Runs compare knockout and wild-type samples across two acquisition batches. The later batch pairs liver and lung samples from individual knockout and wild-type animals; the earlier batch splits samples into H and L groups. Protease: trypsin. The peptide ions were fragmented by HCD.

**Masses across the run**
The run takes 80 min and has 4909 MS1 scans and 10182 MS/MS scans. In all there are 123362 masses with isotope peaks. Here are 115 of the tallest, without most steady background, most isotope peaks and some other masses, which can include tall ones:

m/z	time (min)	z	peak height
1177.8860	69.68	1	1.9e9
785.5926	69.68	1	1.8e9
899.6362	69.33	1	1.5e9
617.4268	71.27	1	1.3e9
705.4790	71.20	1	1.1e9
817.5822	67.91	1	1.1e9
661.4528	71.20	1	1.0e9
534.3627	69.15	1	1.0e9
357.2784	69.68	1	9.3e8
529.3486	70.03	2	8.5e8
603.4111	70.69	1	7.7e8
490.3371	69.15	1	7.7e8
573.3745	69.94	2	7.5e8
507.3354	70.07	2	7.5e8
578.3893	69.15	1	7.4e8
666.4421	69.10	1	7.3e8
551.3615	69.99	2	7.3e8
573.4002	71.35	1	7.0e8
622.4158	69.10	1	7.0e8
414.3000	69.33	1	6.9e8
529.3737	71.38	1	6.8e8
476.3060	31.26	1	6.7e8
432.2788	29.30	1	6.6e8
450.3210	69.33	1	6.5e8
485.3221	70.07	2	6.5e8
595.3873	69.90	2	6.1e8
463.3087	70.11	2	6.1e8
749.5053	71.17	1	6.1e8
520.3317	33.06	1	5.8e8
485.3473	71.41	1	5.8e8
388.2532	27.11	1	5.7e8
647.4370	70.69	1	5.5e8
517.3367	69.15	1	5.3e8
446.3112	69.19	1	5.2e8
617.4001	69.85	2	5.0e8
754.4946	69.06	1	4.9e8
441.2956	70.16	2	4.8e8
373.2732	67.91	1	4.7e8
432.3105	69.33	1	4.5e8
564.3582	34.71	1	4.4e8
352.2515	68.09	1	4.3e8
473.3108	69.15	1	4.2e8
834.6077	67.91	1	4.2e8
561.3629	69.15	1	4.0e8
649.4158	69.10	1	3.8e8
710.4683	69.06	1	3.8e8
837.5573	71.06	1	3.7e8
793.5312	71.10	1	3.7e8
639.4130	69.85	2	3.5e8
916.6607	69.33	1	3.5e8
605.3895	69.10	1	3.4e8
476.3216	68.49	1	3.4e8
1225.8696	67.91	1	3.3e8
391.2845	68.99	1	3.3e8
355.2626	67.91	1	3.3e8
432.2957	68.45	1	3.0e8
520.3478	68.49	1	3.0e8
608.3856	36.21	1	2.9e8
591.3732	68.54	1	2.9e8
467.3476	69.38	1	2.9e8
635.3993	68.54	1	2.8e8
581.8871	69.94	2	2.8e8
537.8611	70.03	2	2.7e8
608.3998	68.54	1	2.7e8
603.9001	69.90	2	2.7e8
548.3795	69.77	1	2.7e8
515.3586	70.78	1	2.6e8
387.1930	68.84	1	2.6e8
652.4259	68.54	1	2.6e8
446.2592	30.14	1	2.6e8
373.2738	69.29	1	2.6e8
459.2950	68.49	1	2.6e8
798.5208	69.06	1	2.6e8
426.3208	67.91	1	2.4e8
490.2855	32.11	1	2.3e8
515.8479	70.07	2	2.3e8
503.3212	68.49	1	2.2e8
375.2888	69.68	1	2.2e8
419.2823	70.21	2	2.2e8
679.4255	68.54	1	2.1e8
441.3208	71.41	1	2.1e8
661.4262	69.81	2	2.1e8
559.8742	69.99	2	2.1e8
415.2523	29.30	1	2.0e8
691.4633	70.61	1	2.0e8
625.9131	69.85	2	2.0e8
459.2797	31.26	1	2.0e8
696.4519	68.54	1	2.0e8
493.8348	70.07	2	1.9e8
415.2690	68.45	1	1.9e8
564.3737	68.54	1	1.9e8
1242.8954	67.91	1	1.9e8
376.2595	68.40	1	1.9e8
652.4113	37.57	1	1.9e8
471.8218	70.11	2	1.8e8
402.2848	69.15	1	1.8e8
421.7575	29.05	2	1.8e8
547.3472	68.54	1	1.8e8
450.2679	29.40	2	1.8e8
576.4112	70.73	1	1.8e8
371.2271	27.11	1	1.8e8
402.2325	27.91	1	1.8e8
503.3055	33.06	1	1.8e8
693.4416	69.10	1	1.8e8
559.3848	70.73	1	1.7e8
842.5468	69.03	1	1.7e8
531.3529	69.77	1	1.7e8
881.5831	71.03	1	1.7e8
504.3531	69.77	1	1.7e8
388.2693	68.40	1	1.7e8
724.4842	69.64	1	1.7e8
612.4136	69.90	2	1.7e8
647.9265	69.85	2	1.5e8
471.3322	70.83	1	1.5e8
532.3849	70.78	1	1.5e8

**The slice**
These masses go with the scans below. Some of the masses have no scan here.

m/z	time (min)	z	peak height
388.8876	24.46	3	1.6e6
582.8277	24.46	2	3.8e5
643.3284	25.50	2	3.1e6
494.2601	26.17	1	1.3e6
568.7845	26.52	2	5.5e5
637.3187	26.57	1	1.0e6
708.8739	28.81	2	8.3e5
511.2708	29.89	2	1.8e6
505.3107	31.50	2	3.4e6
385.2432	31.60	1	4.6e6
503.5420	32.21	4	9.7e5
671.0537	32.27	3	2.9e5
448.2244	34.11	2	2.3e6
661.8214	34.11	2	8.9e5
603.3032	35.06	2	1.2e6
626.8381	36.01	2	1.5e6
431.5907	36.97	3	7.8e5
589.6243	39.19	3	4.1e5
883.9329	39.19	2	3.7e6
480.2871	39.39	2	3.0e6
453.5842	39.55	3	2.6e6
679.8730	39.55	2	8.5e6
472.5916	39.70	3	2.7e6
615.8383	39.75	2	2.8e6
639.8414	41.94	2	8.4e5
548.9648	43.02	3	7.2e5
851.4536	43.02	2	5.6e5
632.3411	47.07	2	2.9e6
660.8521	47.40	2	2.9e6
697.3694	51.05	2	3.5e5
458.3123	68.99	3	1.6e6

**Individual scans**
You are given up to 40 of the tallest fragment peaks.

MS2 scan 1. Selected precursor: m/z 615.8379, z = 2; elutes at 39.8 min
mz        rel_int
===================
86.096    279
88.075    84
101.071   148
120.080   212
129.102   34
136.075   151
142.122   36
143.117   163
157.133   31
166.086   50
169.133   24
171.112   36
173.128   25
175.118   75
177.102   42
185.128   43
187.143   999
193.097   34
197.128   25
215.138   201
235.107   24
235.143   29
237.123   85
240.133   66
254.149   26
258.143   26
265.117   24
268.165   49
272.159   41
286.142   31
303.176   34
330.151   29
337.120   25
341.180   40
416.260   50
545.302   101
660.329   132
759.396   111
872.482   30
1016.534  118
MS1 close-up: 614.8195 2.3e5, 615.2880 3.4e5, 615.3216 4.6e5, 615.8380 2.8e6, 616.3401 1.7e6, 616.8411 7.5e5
Best candidate: TLGSLVDEIQR (0.99)
Annotation:
imm(L/I)	86.096
imm(Q)	101.071
internal-LG-CO	143.117
internal-LG	171.112
y1	175.118
a2	187.143
b2-H2O	197.128
b2	215.138
internal-LGS-H2O	240.133
b3-H2O	254.149
internal-LGS	258.143
b3	272.159
y2	303.176
b4-H2O	341.180
y3	416.260
y4	545.302
y5	660.329
y6	759.396
y7	872.482
y9	1016.534

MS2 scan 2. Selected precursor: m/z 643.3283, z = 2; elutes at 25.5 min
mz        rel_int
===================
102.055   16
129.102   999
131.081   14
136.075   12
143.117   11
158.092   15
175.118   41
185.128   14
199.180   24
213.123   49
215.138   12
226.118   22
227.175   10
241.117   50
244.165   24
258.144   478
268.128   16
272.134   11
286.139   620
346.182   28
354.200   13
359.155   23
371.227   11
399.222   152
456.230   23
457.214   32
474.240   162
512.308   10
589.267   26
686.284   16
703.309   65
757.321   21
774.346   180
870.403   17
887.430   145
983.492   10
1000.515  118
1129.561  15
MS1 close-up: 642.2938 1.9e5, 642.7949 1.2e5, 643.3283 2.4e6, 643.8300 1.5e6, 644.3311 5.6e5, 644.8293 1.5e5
Best candidate: (cam)-VEIIANDQGNR (0.85)
Annotation:
imm(E)	102.055
a1	129.102
y1-NH3	158.092
y1	175.118
internal-IA	185.128
internal-II-CO	199.180
internal-II	227.175
a2	258.144
b2-H2O	268.128
y2-NH3	272.134
b2	286.139
y3	346.182
a3	371.227
b3	399.222
y4-H2O	456.230
y4-NH3	457.214
y4	474.240
b4	512.308
y5	589.267
y6-NH3	686.284
y6	703.309
y7-NH3	757.321
y7	774.346
y8-NH3	870.403
y8	887.430
y9-NH3	983.492
y9	1000.515
y10	1129.561

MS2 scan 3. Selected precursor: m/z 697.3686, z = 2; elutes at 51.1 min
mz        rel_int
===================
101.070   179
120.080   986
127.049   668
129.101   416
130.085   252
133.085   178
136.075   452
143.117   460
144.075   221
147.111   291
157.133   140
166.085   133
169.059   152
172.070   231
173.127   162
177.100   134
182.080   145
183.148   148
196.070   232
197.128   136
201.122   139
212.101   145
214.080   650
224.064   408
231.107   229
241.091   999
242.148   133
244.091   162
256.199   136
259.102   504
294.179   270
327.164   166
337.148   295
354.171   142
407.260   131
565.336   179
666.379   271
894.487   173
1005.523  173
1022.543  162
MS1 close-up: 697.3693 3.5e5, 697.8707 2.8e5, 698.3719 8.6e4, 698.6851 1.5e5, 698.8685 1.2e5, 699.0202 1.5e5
Best candidate: (cam)-NSIQDITSALFK (0.85)
Annotation:
imm(Q)	101.070
imm(F)	120.080
y1-H2O	129.101
y1-NH3	130.085
a1	144.075
y1	147.111
b1	172.070
internal-SI-CO	173.127
internal-SI	201.122
a2	231.107
b2-H2O	241.091
internal-IQ	242.148
internal-QD	244.091
b2	259.102
y2	294.179
b3-H2O	354.171
y3	407.260
y5	565.336
y6	666.379
y8	894.487
y9-NH3	1005.523
y9	1022.543

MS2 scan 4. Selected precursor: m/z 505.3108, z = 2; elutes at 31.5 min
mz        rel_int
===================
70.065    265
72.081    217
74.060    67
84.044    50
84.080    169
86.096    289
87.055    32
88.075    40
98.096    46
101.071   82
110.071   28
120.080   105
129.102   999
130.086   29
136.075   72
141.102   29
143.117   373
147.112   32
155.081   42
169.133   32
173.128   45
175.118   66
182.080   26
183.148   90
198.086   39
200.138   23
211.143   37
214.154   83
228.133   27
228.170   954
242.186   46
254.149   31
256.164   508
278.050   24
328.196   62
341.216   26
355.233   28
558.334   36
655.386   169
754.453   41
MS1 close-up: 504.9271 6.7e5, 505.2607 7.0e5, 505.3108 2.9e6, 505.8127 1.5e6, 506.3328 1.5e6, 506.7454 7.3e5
Best candidate: (cam)-VVVPGVVGAR (0.35)
Annotation:
imm(P)	70.065
imm(V)	72.081
a1	129.102
internal-PG	155.081
y1	175.118
internal-VGA	228.133
a2	228.170
internal-VPG	254.149
b2	256.164
y7 2+	328.196
b3	355.233
y6	558.334
y7	655.386
y8	754.453

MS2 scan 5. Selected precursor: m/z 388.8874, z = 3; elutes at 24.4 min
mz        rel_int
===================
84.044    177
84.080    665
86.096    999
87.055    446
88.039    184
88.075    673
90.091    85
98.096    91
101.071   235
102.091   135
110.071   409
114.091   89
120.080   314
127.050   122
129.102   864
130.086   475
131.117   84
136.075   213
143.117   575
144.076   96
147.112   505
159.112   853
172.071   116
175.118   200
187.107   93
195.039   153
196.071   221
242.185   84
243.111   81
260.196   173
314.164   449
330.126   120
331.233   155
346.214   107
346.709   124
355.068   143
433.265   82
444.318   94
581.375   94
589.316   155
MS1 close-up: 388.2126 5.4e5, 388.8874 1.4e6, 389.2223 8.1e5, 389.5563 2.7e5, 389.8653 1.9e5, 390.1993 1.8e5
Best candidate: NGGAGVQHIALK (0.99)
Annotation:
imm(Q-NH3)	84.044
imm(K-NH3)	84.080
imm(L/I)	86.096
a1	87.055
imm(Q)	101.071
imm(H)	110.071
y1-H2O	129.102
y1-NH3	130.086
a2	144.076
y1	147.112
b2	172.071
y2-H2O	242.185
y2	260.196
y3	331.233
y6-NH3 2+	346.709
y8 2+	433.265
y4	444.318
y5	581.375

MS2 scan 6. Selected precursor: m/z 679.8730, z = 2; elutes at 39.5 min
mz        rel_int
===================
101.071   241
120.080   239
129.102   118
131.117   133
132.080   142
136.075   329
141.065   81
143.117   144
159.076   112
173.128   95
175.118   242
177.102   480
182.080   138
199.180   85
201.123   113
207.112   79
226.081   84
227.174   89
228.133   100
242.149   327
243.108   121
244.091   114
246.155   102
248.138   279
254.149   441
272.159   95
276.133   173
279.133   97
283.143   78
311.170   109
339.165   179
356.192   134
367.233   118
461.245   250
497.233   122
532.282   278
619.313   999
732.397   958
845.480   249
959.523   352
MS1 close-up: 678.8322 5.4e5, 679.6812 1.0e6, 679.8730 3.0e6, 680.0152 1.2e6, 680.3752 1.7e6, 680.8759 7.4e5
Best candidate: ASLQNLLSASQAR (0.99)
Annotation:
imm(Q)	101.071
b2-H2O	141.065
b2	159.076
internal-SL-CO	173.128
y1	175.118
internal-LL-CO	199.180
internal-SL	201.123
internal-LL	227.174
internal-NL	228.133
internal-LQ	242.149
internal-QN	243.108
y2	246.155
b3-H2O	254.149
b3	272.159
internal-LQN	356.192
y4	461.245
b5-NH3	497.233
y5	532.282
y6	619.313
y7	732.397
y8	845.480
y9	959.523

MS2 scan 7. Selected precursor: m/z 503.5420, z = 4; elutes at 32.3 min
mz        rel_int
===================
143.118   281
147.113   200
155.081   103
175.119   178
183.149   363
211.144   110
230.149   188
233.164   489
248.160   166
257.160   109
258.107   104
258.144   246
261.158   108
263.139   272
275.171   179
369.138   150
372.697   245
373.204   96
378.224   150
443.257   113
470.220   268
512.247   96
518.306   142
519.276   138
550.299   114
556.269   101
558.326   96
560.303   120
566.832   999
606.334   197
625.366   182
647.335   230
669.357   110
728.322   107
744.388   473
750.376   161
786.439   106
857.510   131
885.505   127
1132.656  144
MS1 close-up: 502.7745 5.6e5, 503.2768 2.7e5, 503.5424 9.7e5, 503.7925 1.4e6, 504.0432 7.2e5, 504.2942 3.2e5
Best candidate: VAQGEALPIPGAHRPGLVTK (0.90)
Annotation:
a2	143.118
y1	147.113
y2-H2O	230.149
y2	248.160
internal-GEA	258.107
y11 3+	378.224
y10 2+	518.306
internal-PGAHR	519.276
b6	556.269
y11 2+	566.832
b7	669.357
y11	1132.656

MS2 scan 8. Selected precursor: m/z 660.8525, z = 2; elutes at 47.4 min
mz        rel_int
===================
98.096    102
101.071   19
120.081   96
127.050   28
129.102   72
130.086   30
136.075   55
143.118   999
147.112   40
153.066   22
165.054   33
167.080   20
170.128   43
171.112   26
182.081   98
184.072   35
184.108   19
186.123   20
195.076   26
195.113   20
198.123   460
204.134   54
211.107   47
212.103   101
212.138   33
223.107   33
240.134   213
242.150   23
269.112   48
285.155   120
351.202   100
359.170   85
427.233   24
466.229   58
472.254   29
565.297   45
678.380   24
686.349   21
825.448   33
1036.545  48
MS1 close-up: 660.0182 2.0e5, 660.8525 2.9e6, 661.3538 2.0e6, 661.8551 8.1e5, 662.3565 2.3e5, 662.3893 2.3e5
Best candidate: (cam)-LNPNFLVDFGK (0.90)
Annotation:
imm(F)	120.081
y1-H2O	129.102
y1-NH3	130.086
a1	143.118
y1	147.112
b1	171.112
internal-NP-CO	184.108
y2-H2O	186.123
y2	204.134
internal-NP	212.103
b2	285.155
y3	351.202
internal-PNF	359.170
y4	466.229
internal-PNFL	472.254
y5	565.297
y6	678.380
internal-PNFLVD	686.349
y7	825.448
y9	1036.545

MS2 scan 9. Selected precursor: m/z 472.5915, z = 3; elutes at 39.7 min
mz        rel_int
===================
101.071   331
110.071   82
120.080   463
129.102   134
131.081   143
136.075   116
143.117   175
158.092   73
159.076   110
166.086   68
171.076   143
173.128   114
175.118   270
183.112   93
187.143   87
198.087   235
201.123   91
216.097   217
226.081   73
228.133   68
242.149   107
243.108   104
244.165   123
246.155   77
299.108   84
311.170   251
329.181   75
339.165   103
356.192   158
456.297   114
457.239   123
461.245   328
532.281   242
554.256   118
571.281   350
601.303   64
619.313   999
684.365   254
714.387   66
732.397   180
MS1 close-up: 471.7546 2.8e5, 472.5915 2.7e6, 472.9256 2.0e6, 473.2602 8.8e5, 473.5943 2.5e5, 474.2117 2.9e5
Compared with scan 6, this peptide measures about 57.02 Da heavier. Recurring here: scan 6's y1, y2, y4, y5, y6 and y7. Moved by the same mass: that scan's b2 to 216.097, b3 to 329.181.
Best candidate: (cam)-ASLQNLLSASQAR (0.75)
Annotation:
a1	101.071
internal-SA-CO	131.081
y1-NH3	158.092
internal-SA	159.076
internal-SL-CO	173.128
y1	175.118
internal-SL-H2O	183.112
b2-H2O	198.087
internal-SL	201.123
b2	216.097
internal-NL	228.133
internal-LQ	242.149
internal-QN	243.108
y2	246.155
b3-H2O	311.170
b3	329.181
internal-LQN	356.192
b4	457.239
y4	461.245
y5	532.281
b5-NH3	554.256
b5	571.281
y6-H2O	601.303
y6	619.313
b6	684.365
y7-H2O	714.387
y7	732.397

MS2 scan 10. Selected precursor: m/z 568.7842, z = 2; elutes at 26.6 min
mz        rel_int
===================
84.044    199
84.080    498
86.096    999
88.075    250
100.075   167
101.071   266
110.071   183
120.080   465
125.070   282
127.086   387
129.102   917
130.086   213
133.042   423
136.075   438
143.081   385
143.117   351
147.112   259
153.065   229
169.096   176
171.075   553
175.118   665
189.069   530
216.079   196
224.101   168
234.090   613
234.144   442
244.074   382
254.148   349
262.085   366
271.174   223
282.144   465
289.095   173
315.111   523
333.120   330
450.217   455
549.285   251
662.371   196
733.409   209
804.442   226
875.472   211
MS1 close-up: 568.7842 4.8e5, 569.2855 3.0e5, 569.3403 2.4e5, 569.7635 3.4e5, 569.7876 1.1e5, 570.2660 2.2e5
Best candidate: C(cam)TAAALVSESK (0.99)
Annotation:
imm(E-H2O)	84.044
imm(K-NH3)	84.080
imm(L/I)	86.096
y1-H2O	129.102
y1-NH3	130.086
a1	133.042
internal-AA	143.081
y1	147.112
a2	234.090
y2	234.144
b2-H2O	244.074
b2	262.085
b3-H2O	315.111
b3	333.120
y4	450.217
y5	549.285
y6	662.371
y7	733.409
y8	804.442
y9	875.472

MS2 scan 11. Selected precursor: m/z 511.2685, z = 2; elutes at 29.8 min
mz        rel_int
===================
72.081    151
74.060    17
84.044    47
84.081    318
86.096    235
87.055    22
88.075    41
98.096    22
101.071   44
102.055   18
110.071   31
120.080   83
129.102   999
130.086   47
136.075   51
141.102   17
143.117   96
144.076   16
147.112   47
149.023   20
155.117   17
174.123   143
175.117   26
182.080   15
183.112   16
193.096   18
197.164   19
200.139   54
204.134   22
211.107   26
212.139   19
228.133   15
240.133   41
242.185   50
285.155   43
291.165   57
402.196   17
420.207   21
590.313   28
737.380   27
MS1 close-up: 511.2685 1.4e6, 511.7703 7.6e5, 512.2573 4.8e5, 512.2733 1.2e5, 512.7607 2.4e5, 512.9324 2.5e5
Best candidate: (cam)-VQFGIESGK (0.75)
Annotation:
imm(V)	72.081
imm(E-H2O)	84.044
imm(K-NH3)	84.081
imm(L/I)	86.096
imm(Q)	101.071
imm(E)	102.055
imm(F)	120.080
a1	129.102
y1-NH3	130.086
y1	147.112
y2	204.134
b2	285.155
y3	291.165
y4-H2O	402.196
y4	420.207
y6	590.313
y7	737.380

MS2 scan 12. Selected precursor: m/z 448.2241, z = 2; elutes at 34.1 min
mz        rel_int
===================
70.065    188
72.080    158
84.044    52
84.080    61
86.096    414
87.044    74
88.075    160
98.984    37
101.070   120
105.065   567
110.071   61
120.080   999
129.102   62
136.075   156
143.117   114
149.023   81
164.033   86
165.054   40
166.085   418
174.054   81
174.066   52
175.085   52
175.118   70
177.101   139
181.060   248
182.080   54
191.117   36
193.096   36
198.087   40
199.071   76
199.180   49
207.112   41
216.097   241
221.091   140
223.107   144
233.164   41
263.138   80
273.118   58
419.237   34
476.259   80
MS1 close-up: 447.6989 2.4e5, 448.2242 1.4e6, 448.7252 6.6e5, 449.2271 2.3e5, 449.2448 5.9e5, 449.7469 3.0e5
Best candidate: SQGFGPFR (0.75)
Annotation:
imm(P)	70.065
imm(Q-NH3)	84.044
imm(Q)	101.070
imm(F)	120.080
y1	175.118
b2-H2O	198.087
b2-NH3	199.071
b2	216.097
b3	273.118
y3	419.237
y4	476.259

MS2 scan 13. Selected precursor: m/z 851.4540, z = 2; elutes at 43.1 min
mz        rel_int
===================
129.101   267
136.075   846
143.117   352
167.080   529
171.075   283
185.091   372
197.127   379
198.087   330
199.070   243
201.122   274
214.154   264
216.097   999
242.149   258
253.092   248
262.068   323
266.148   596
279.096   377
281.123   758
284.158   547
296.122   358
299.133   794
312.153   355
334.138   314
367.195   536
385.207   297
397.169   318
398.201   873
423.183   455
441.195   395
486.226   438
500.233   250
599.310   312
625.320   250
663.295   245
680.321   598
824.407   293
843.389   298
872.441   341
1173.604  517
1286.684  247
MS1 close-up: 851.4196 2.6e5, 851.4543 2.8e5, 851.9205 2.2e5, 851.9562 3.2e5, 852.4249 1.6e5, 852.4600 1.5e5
Best candidate: (cam)-GTTVITSLSSVLHDSK (0.25)
Annotation:
y1-H2O	129.101
b2-H2O	198.087
b2	216.097
b3-H2O	299.133
b4-H2O	398.201
y4	486.226
y5	599.310
y8	872.441
y11	1173.604
y12	1286.684

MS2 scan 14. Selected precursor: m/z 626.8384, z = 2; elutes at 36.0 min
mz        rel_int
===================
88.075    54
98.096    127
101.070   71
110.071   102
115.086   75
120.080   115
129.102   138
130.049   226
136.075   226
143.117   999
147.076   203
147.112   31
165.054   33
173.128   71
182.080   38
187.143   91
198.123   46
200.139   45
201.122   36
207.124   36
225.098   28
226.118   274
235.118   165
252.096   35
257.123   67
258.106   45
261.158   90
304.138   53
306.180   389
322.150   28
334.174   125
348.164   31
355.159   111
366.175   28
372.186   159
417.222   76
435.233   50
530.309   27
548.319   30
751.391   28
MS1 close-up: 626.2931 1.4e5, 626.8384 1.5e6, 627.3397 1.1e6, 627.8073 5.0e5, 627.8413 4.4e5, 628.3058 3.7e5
Best candidate: unidentified

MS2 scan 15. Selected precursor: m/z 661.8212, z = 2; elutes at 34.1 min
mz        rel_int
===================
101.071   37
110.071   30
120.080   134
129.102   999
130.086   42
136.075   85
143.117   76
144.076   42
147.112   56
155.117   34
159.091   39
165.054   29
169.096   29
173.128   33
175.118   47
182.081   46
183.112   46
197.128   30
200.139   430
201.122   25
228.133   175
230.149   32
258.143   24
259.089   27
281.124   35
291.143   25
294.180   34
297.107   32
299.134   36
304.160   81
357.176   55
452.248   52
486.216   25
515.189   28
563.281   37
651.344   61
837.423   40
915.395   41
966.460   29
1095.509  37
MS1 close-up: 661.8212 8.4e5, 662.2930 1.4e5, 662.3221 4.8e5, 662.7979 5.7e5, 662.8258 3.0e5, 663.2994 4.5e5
Best candidate: (cam)-VAEEWAQGTFK (0.75)
Annotation:
imm(Q)	101.071
imm(F)	120.080
a1	129.102
y1-NH3	130.086
y1	147.112
imm(W)	159.091
a2	200.139
b2	228.133
internal-EE	259.089
y2	294.180
b3	357.176
y4	452.248
b4	486.216
y5-NH3	563.281
y6	651.344
y7	837.423
y8	966.460
y9	1095.509

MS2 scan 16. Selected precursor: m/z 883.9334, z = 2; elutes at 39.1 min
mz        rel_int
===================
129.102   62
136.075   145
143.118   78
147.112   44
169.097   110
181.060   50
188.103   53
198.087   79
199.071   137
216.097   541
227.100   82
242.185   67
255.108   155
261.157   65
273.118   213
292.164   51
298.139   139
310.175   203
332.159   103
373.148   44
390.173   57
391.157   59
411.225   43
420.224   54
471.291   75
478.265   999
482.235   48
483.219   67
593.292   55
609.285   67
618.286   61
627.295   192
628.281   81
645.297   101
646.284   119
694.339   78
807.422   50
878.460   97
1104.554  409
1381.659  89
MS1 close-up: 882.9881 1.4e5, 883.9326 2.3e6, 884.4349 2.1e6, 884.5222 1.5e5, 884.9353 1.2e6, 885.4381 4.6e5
Best candidate: NTGLGGYPEALTDPAYK (0.99)
Annotation:
y1-H2O	129.102
imm(Y)	136.075
y1	147.112
internal-PA	169.097
a2	188.103
b2-H2O	198.087
b2-NH3	199.071
b2	216.097
internal-PE	227.100
b3-H2O	255.108
b3	273.118
y2-H2O	292.164
internal-PEA	298.139
y2	310.175
internal-PAY	332.159
internal-PEAL	411.225
y4	478.265
b6-H2O	482.235
b6-NH3	483.219
y5	593.292
internal-PEALTD	627.295
b7-H2O	645.297
b7-NH3	646.284
y6	694.339
y7	807.422
y8	878.460
y10	1104.554
y13	1381.659

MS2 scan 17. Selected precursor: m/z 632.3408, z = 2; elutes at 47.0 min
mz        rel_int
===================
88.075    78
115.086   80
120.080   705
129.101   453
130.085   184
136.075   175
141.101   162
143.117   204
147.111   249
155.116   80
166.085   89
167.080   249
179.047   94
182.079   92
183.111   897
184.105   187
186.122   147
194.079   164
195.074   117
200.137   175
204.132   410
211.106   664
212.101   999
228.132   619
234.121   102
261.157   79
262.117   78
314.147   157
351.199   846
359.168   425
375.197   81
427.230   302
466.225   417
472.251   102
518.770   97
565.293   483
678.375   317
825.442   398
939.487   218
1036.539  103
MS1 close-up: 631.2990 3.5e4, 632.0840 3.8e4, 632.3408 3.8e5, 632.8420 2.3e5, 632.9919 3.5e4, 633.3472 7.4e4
Against scan 8, the neutral mass is about 57.02 Da lighter. Shared peaks include that scan's y1, y2, y3, y4, y5, y6, y7 and y9. Shifted by that mass: scan 8's b2 to 228.132.
Best candidate: LNPNFLVDFGK (0.99)
Annotation:
imm(F)	120.080
y1-H2O	129.101
y1-NH3	130.085
y1	147.111
internal-NP-CO	184.105
y2-H2O	186.122
a2	200.137
y2	204.132
b2-NH3	211.106
internal-NP	212.101
b2	228.132
internal-NF-CO	234.121
internal-FL	261.157
internal-NF	262.117
y3	351.199
internal-PNF	359.168
internal-NFL	375.197
y4	466.225
internal-PNFL	472.251
y9 2+	518.770
y5	565.293
y6	678.375
y7	825.442
y8	939.487
y9	1036.539

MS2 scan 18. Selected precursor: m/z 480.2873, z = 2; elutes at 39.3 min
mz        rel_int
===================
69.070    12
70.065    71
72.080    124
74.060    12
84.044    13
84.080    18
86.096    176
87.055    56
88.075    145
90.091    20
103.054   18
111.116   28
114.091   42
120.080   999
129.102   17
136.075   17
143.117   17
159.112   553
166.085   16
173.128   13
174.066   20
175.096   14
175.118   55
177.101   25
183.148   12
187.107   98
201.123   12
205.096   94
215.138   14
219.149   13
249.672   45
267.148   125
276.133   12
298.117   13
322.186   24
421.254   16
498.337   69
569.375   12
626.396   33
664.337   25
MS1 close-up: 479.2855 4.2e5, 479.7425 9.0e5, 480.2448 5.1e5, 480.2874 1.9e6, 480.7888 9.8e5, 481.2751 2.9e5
Best candidate: SVFGAPILR (0.60)
Annotation:
imm(P)	70.065
imm(V)	72.080
imm(L/I)	86.096
imm(F)	120.080
a2	159.112
y1	175.118
internal-FG-CO	177.101
b2	187.107
internal-FG	205.096
y4 2+	249.672
internal-FGA	276.133
y4	498.337
y5	569.375
y6	626.396

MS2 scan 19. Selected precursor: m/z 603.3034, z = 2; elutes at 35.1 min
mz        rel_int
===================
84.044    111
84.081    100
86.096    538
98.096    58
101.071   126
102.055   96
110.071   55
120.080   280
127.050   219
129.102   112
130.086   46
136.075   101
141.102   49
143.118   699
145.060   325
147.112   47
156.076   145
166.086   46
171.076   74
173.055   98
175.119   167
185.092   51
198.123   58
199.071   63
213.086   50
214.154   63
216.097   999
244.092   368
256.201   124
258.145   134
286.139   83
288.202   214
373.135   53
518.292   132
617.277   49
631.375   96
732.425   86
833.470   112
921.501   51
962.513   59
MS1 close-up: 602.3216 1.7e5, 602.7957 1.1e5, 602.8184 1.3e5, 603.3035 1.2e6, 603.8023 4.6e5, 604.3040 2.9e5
Best candidate: (cam)-DAETTLTELR (0.85)
Annotation:
imm(E-H2O)	84.044
imm(L/I)	86.096
imm(E)	102.055
a1	145.060
b1	173.055
y1	175.119
a2	216.097
b2	244.092
y2	288.202
b3	373.135
y4	518.292
y5	631.375
y6	732.425
y7	833.470
y8	962.513

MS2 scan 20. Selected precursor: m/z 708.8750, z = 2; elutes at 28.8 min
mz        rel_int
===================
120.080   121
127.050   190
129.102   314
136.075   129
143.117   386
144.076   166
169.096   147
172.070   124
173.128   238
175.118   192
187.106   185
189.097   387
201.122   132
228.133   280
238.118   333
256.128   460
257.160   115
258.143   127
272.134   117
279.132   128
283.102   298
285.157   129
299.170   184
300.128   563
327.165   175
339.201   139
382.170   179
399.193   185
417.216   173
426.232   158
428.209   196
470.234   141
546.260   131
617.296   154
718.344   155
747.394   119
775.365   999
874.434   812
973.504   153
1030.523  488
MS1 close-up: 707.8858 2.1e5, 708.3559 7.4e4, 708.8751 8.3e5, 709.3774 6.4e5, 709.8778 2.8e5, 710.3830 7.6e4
Best candidate: VSSIGVVGTAEQNR (0.99)
Annotation:
b2-H2O	169.096
internal-SI-CO	173.128
y1	175.118
b2	187.106
internal-SI	201.122
b3-H2O	256.128
internal-SIG	258.143
y2-NH3	272.134
y3	417.216
b5-H2O	426.232
y4	546.260
y5	617.296
y6	718.344
y7	775.365
y8	874.434
y9	973.504
y10	1030.523

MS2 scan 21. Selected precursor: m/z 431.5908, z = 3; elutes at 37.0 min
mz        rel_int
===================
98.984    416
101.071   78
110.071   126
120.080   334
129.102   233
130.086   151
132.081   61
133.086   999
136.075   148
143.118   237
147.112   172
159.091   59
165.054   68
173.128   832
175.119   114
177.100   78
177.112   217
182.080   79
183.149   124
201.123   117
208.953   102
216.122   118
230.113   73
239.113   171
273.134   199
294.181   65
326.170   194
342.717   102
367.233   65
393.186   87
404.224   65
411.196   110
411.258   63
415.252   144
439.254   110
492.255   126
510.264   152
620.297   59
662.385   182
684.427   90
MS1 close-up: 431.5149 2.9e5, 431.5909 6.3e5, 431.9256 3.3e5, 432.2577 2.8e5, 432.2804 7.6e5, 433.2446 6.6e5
Best candidate: THTAVVPLDLVK (0.90)
Annotation:
imm(H)	110.071
y1-H2O	129.102
y1-NH3	130.086
y1	147.112
b2	239.113
y6 2+	342.717
b4-H2O	393.186
b4	411.196
b5-H2O	492.255
b5	510.264
y6	684.427

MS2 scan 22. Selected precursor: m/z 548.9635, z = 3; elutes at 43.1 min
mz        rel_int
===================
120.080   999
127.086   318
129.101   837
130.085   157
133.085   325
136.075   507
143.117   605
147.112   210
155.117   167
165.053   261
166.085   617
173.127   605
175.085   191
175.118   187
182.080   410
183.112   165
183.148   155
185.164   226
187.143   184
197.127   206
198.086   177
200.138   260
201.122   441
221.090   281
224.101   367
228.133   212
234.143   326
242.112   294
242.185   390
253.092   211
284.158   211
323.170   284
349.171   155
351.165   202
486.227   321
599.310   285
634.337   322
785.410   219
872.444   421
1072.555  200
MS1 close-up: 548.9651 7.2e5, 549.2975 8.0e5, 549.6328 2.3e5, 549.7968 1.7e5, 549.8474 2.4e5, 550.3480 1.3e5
Best candidate: GTTVITSLSSVLHDSK (0.99)
Annotation:
y1-H2O	129.101
y1-NH3	130.085
y1	147.112
y3-H2O 2+	166.085
y2	234.143
b3-H2O	242.112
y3	349.171
y4	486.227
y5	599.310
y7	785.410
y8	872.444
y10	1072.555

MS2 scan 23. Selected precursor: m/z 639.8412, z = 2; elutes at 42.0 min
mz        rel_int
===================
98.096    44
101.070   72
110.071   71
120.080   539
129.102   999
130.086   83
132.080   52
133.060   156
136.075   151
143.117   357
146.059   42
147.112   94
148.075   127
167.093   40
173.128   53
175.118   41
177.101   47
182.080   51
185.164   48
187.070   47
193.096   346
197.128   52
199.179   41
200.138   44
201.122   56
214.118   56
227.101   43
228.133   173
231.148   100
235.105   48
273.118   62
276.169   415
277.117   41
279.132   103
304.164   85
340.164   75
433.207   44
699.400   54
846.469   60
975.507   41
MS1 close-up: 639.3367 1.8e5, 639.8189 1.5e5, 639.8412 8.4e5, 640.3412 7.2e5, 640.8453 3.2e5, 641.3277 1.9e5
Best candidate: (cam)-VFEFGGPEVLK (0.40)
Annotation:
imm(F)	120.080
a1	129.102
y1-NH3	130.086
y1	147.112
internal-PE	227.101
a2	276.169
internal-FE	277.117
b2	304.164
b3	433.207
y7	699.400
y8	846.469
y9	975.507

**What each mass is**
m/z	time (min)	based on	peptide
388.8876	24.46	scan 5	NGGAGVQHIALK
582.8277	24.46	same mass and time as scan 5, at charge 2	NGGAGVQHIALK
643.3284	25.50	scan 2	(cam)-VEIIANDQGNR
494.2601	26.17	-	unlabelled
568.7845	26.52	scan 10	C(cam)TAAALVSESK
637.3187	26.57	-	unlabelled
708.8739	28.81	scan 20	VSSIGVVGTAEQNR
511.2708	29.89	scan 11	(cam)-VQFGIESGK (uncertain)
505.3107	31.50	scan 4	(cam)-VVVPGVVGAR (only a guess)
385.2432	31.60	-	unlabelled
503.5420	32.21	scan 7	VAQGEALPIPGAHRPGLVTK
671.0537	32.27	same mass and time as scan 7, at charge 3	VAQGEALPIPGAHRPGLVTK
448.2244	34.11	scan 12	SQGFGPFR (uncertain)
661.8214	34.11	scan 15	(cam)-VAEEWAQGTFK (uncertain)
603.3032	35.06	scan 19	(cam)-DAETTLTELR
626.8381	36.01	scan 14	unlabelled
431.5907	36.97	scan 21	THTAVVPLDLVK
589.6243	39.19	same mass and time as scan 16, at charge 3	NTGLGGYPEALTDPAYK
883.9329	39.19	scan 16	NTGLGGYPEALTDPAYK
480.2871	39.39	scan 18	SVFGAPILR (uncertain)
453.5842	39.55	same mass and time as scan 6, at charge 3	ASLQNLLSASQAR
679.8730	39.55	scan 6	ASLQNLLSASQAR
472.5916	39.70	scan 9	(cam)-ASLQNLLSASQAR (uncertain)
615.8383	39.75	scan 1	TLGSLVDEIQR
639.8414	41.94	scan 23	(cam)-VFEFGGPEVLK (only a guess)
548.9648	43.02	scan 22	GTTVITSLSSVLHDSK
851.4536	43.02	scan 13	(cam)-GTTVITSLSSVLHDSK (only a guess)
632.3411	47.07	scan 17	LNPNFLVDFGK
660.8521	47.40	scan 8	(cam)-LNPNFLVDFGK
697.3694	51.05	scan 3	(cam)-NSIQDITSALFK
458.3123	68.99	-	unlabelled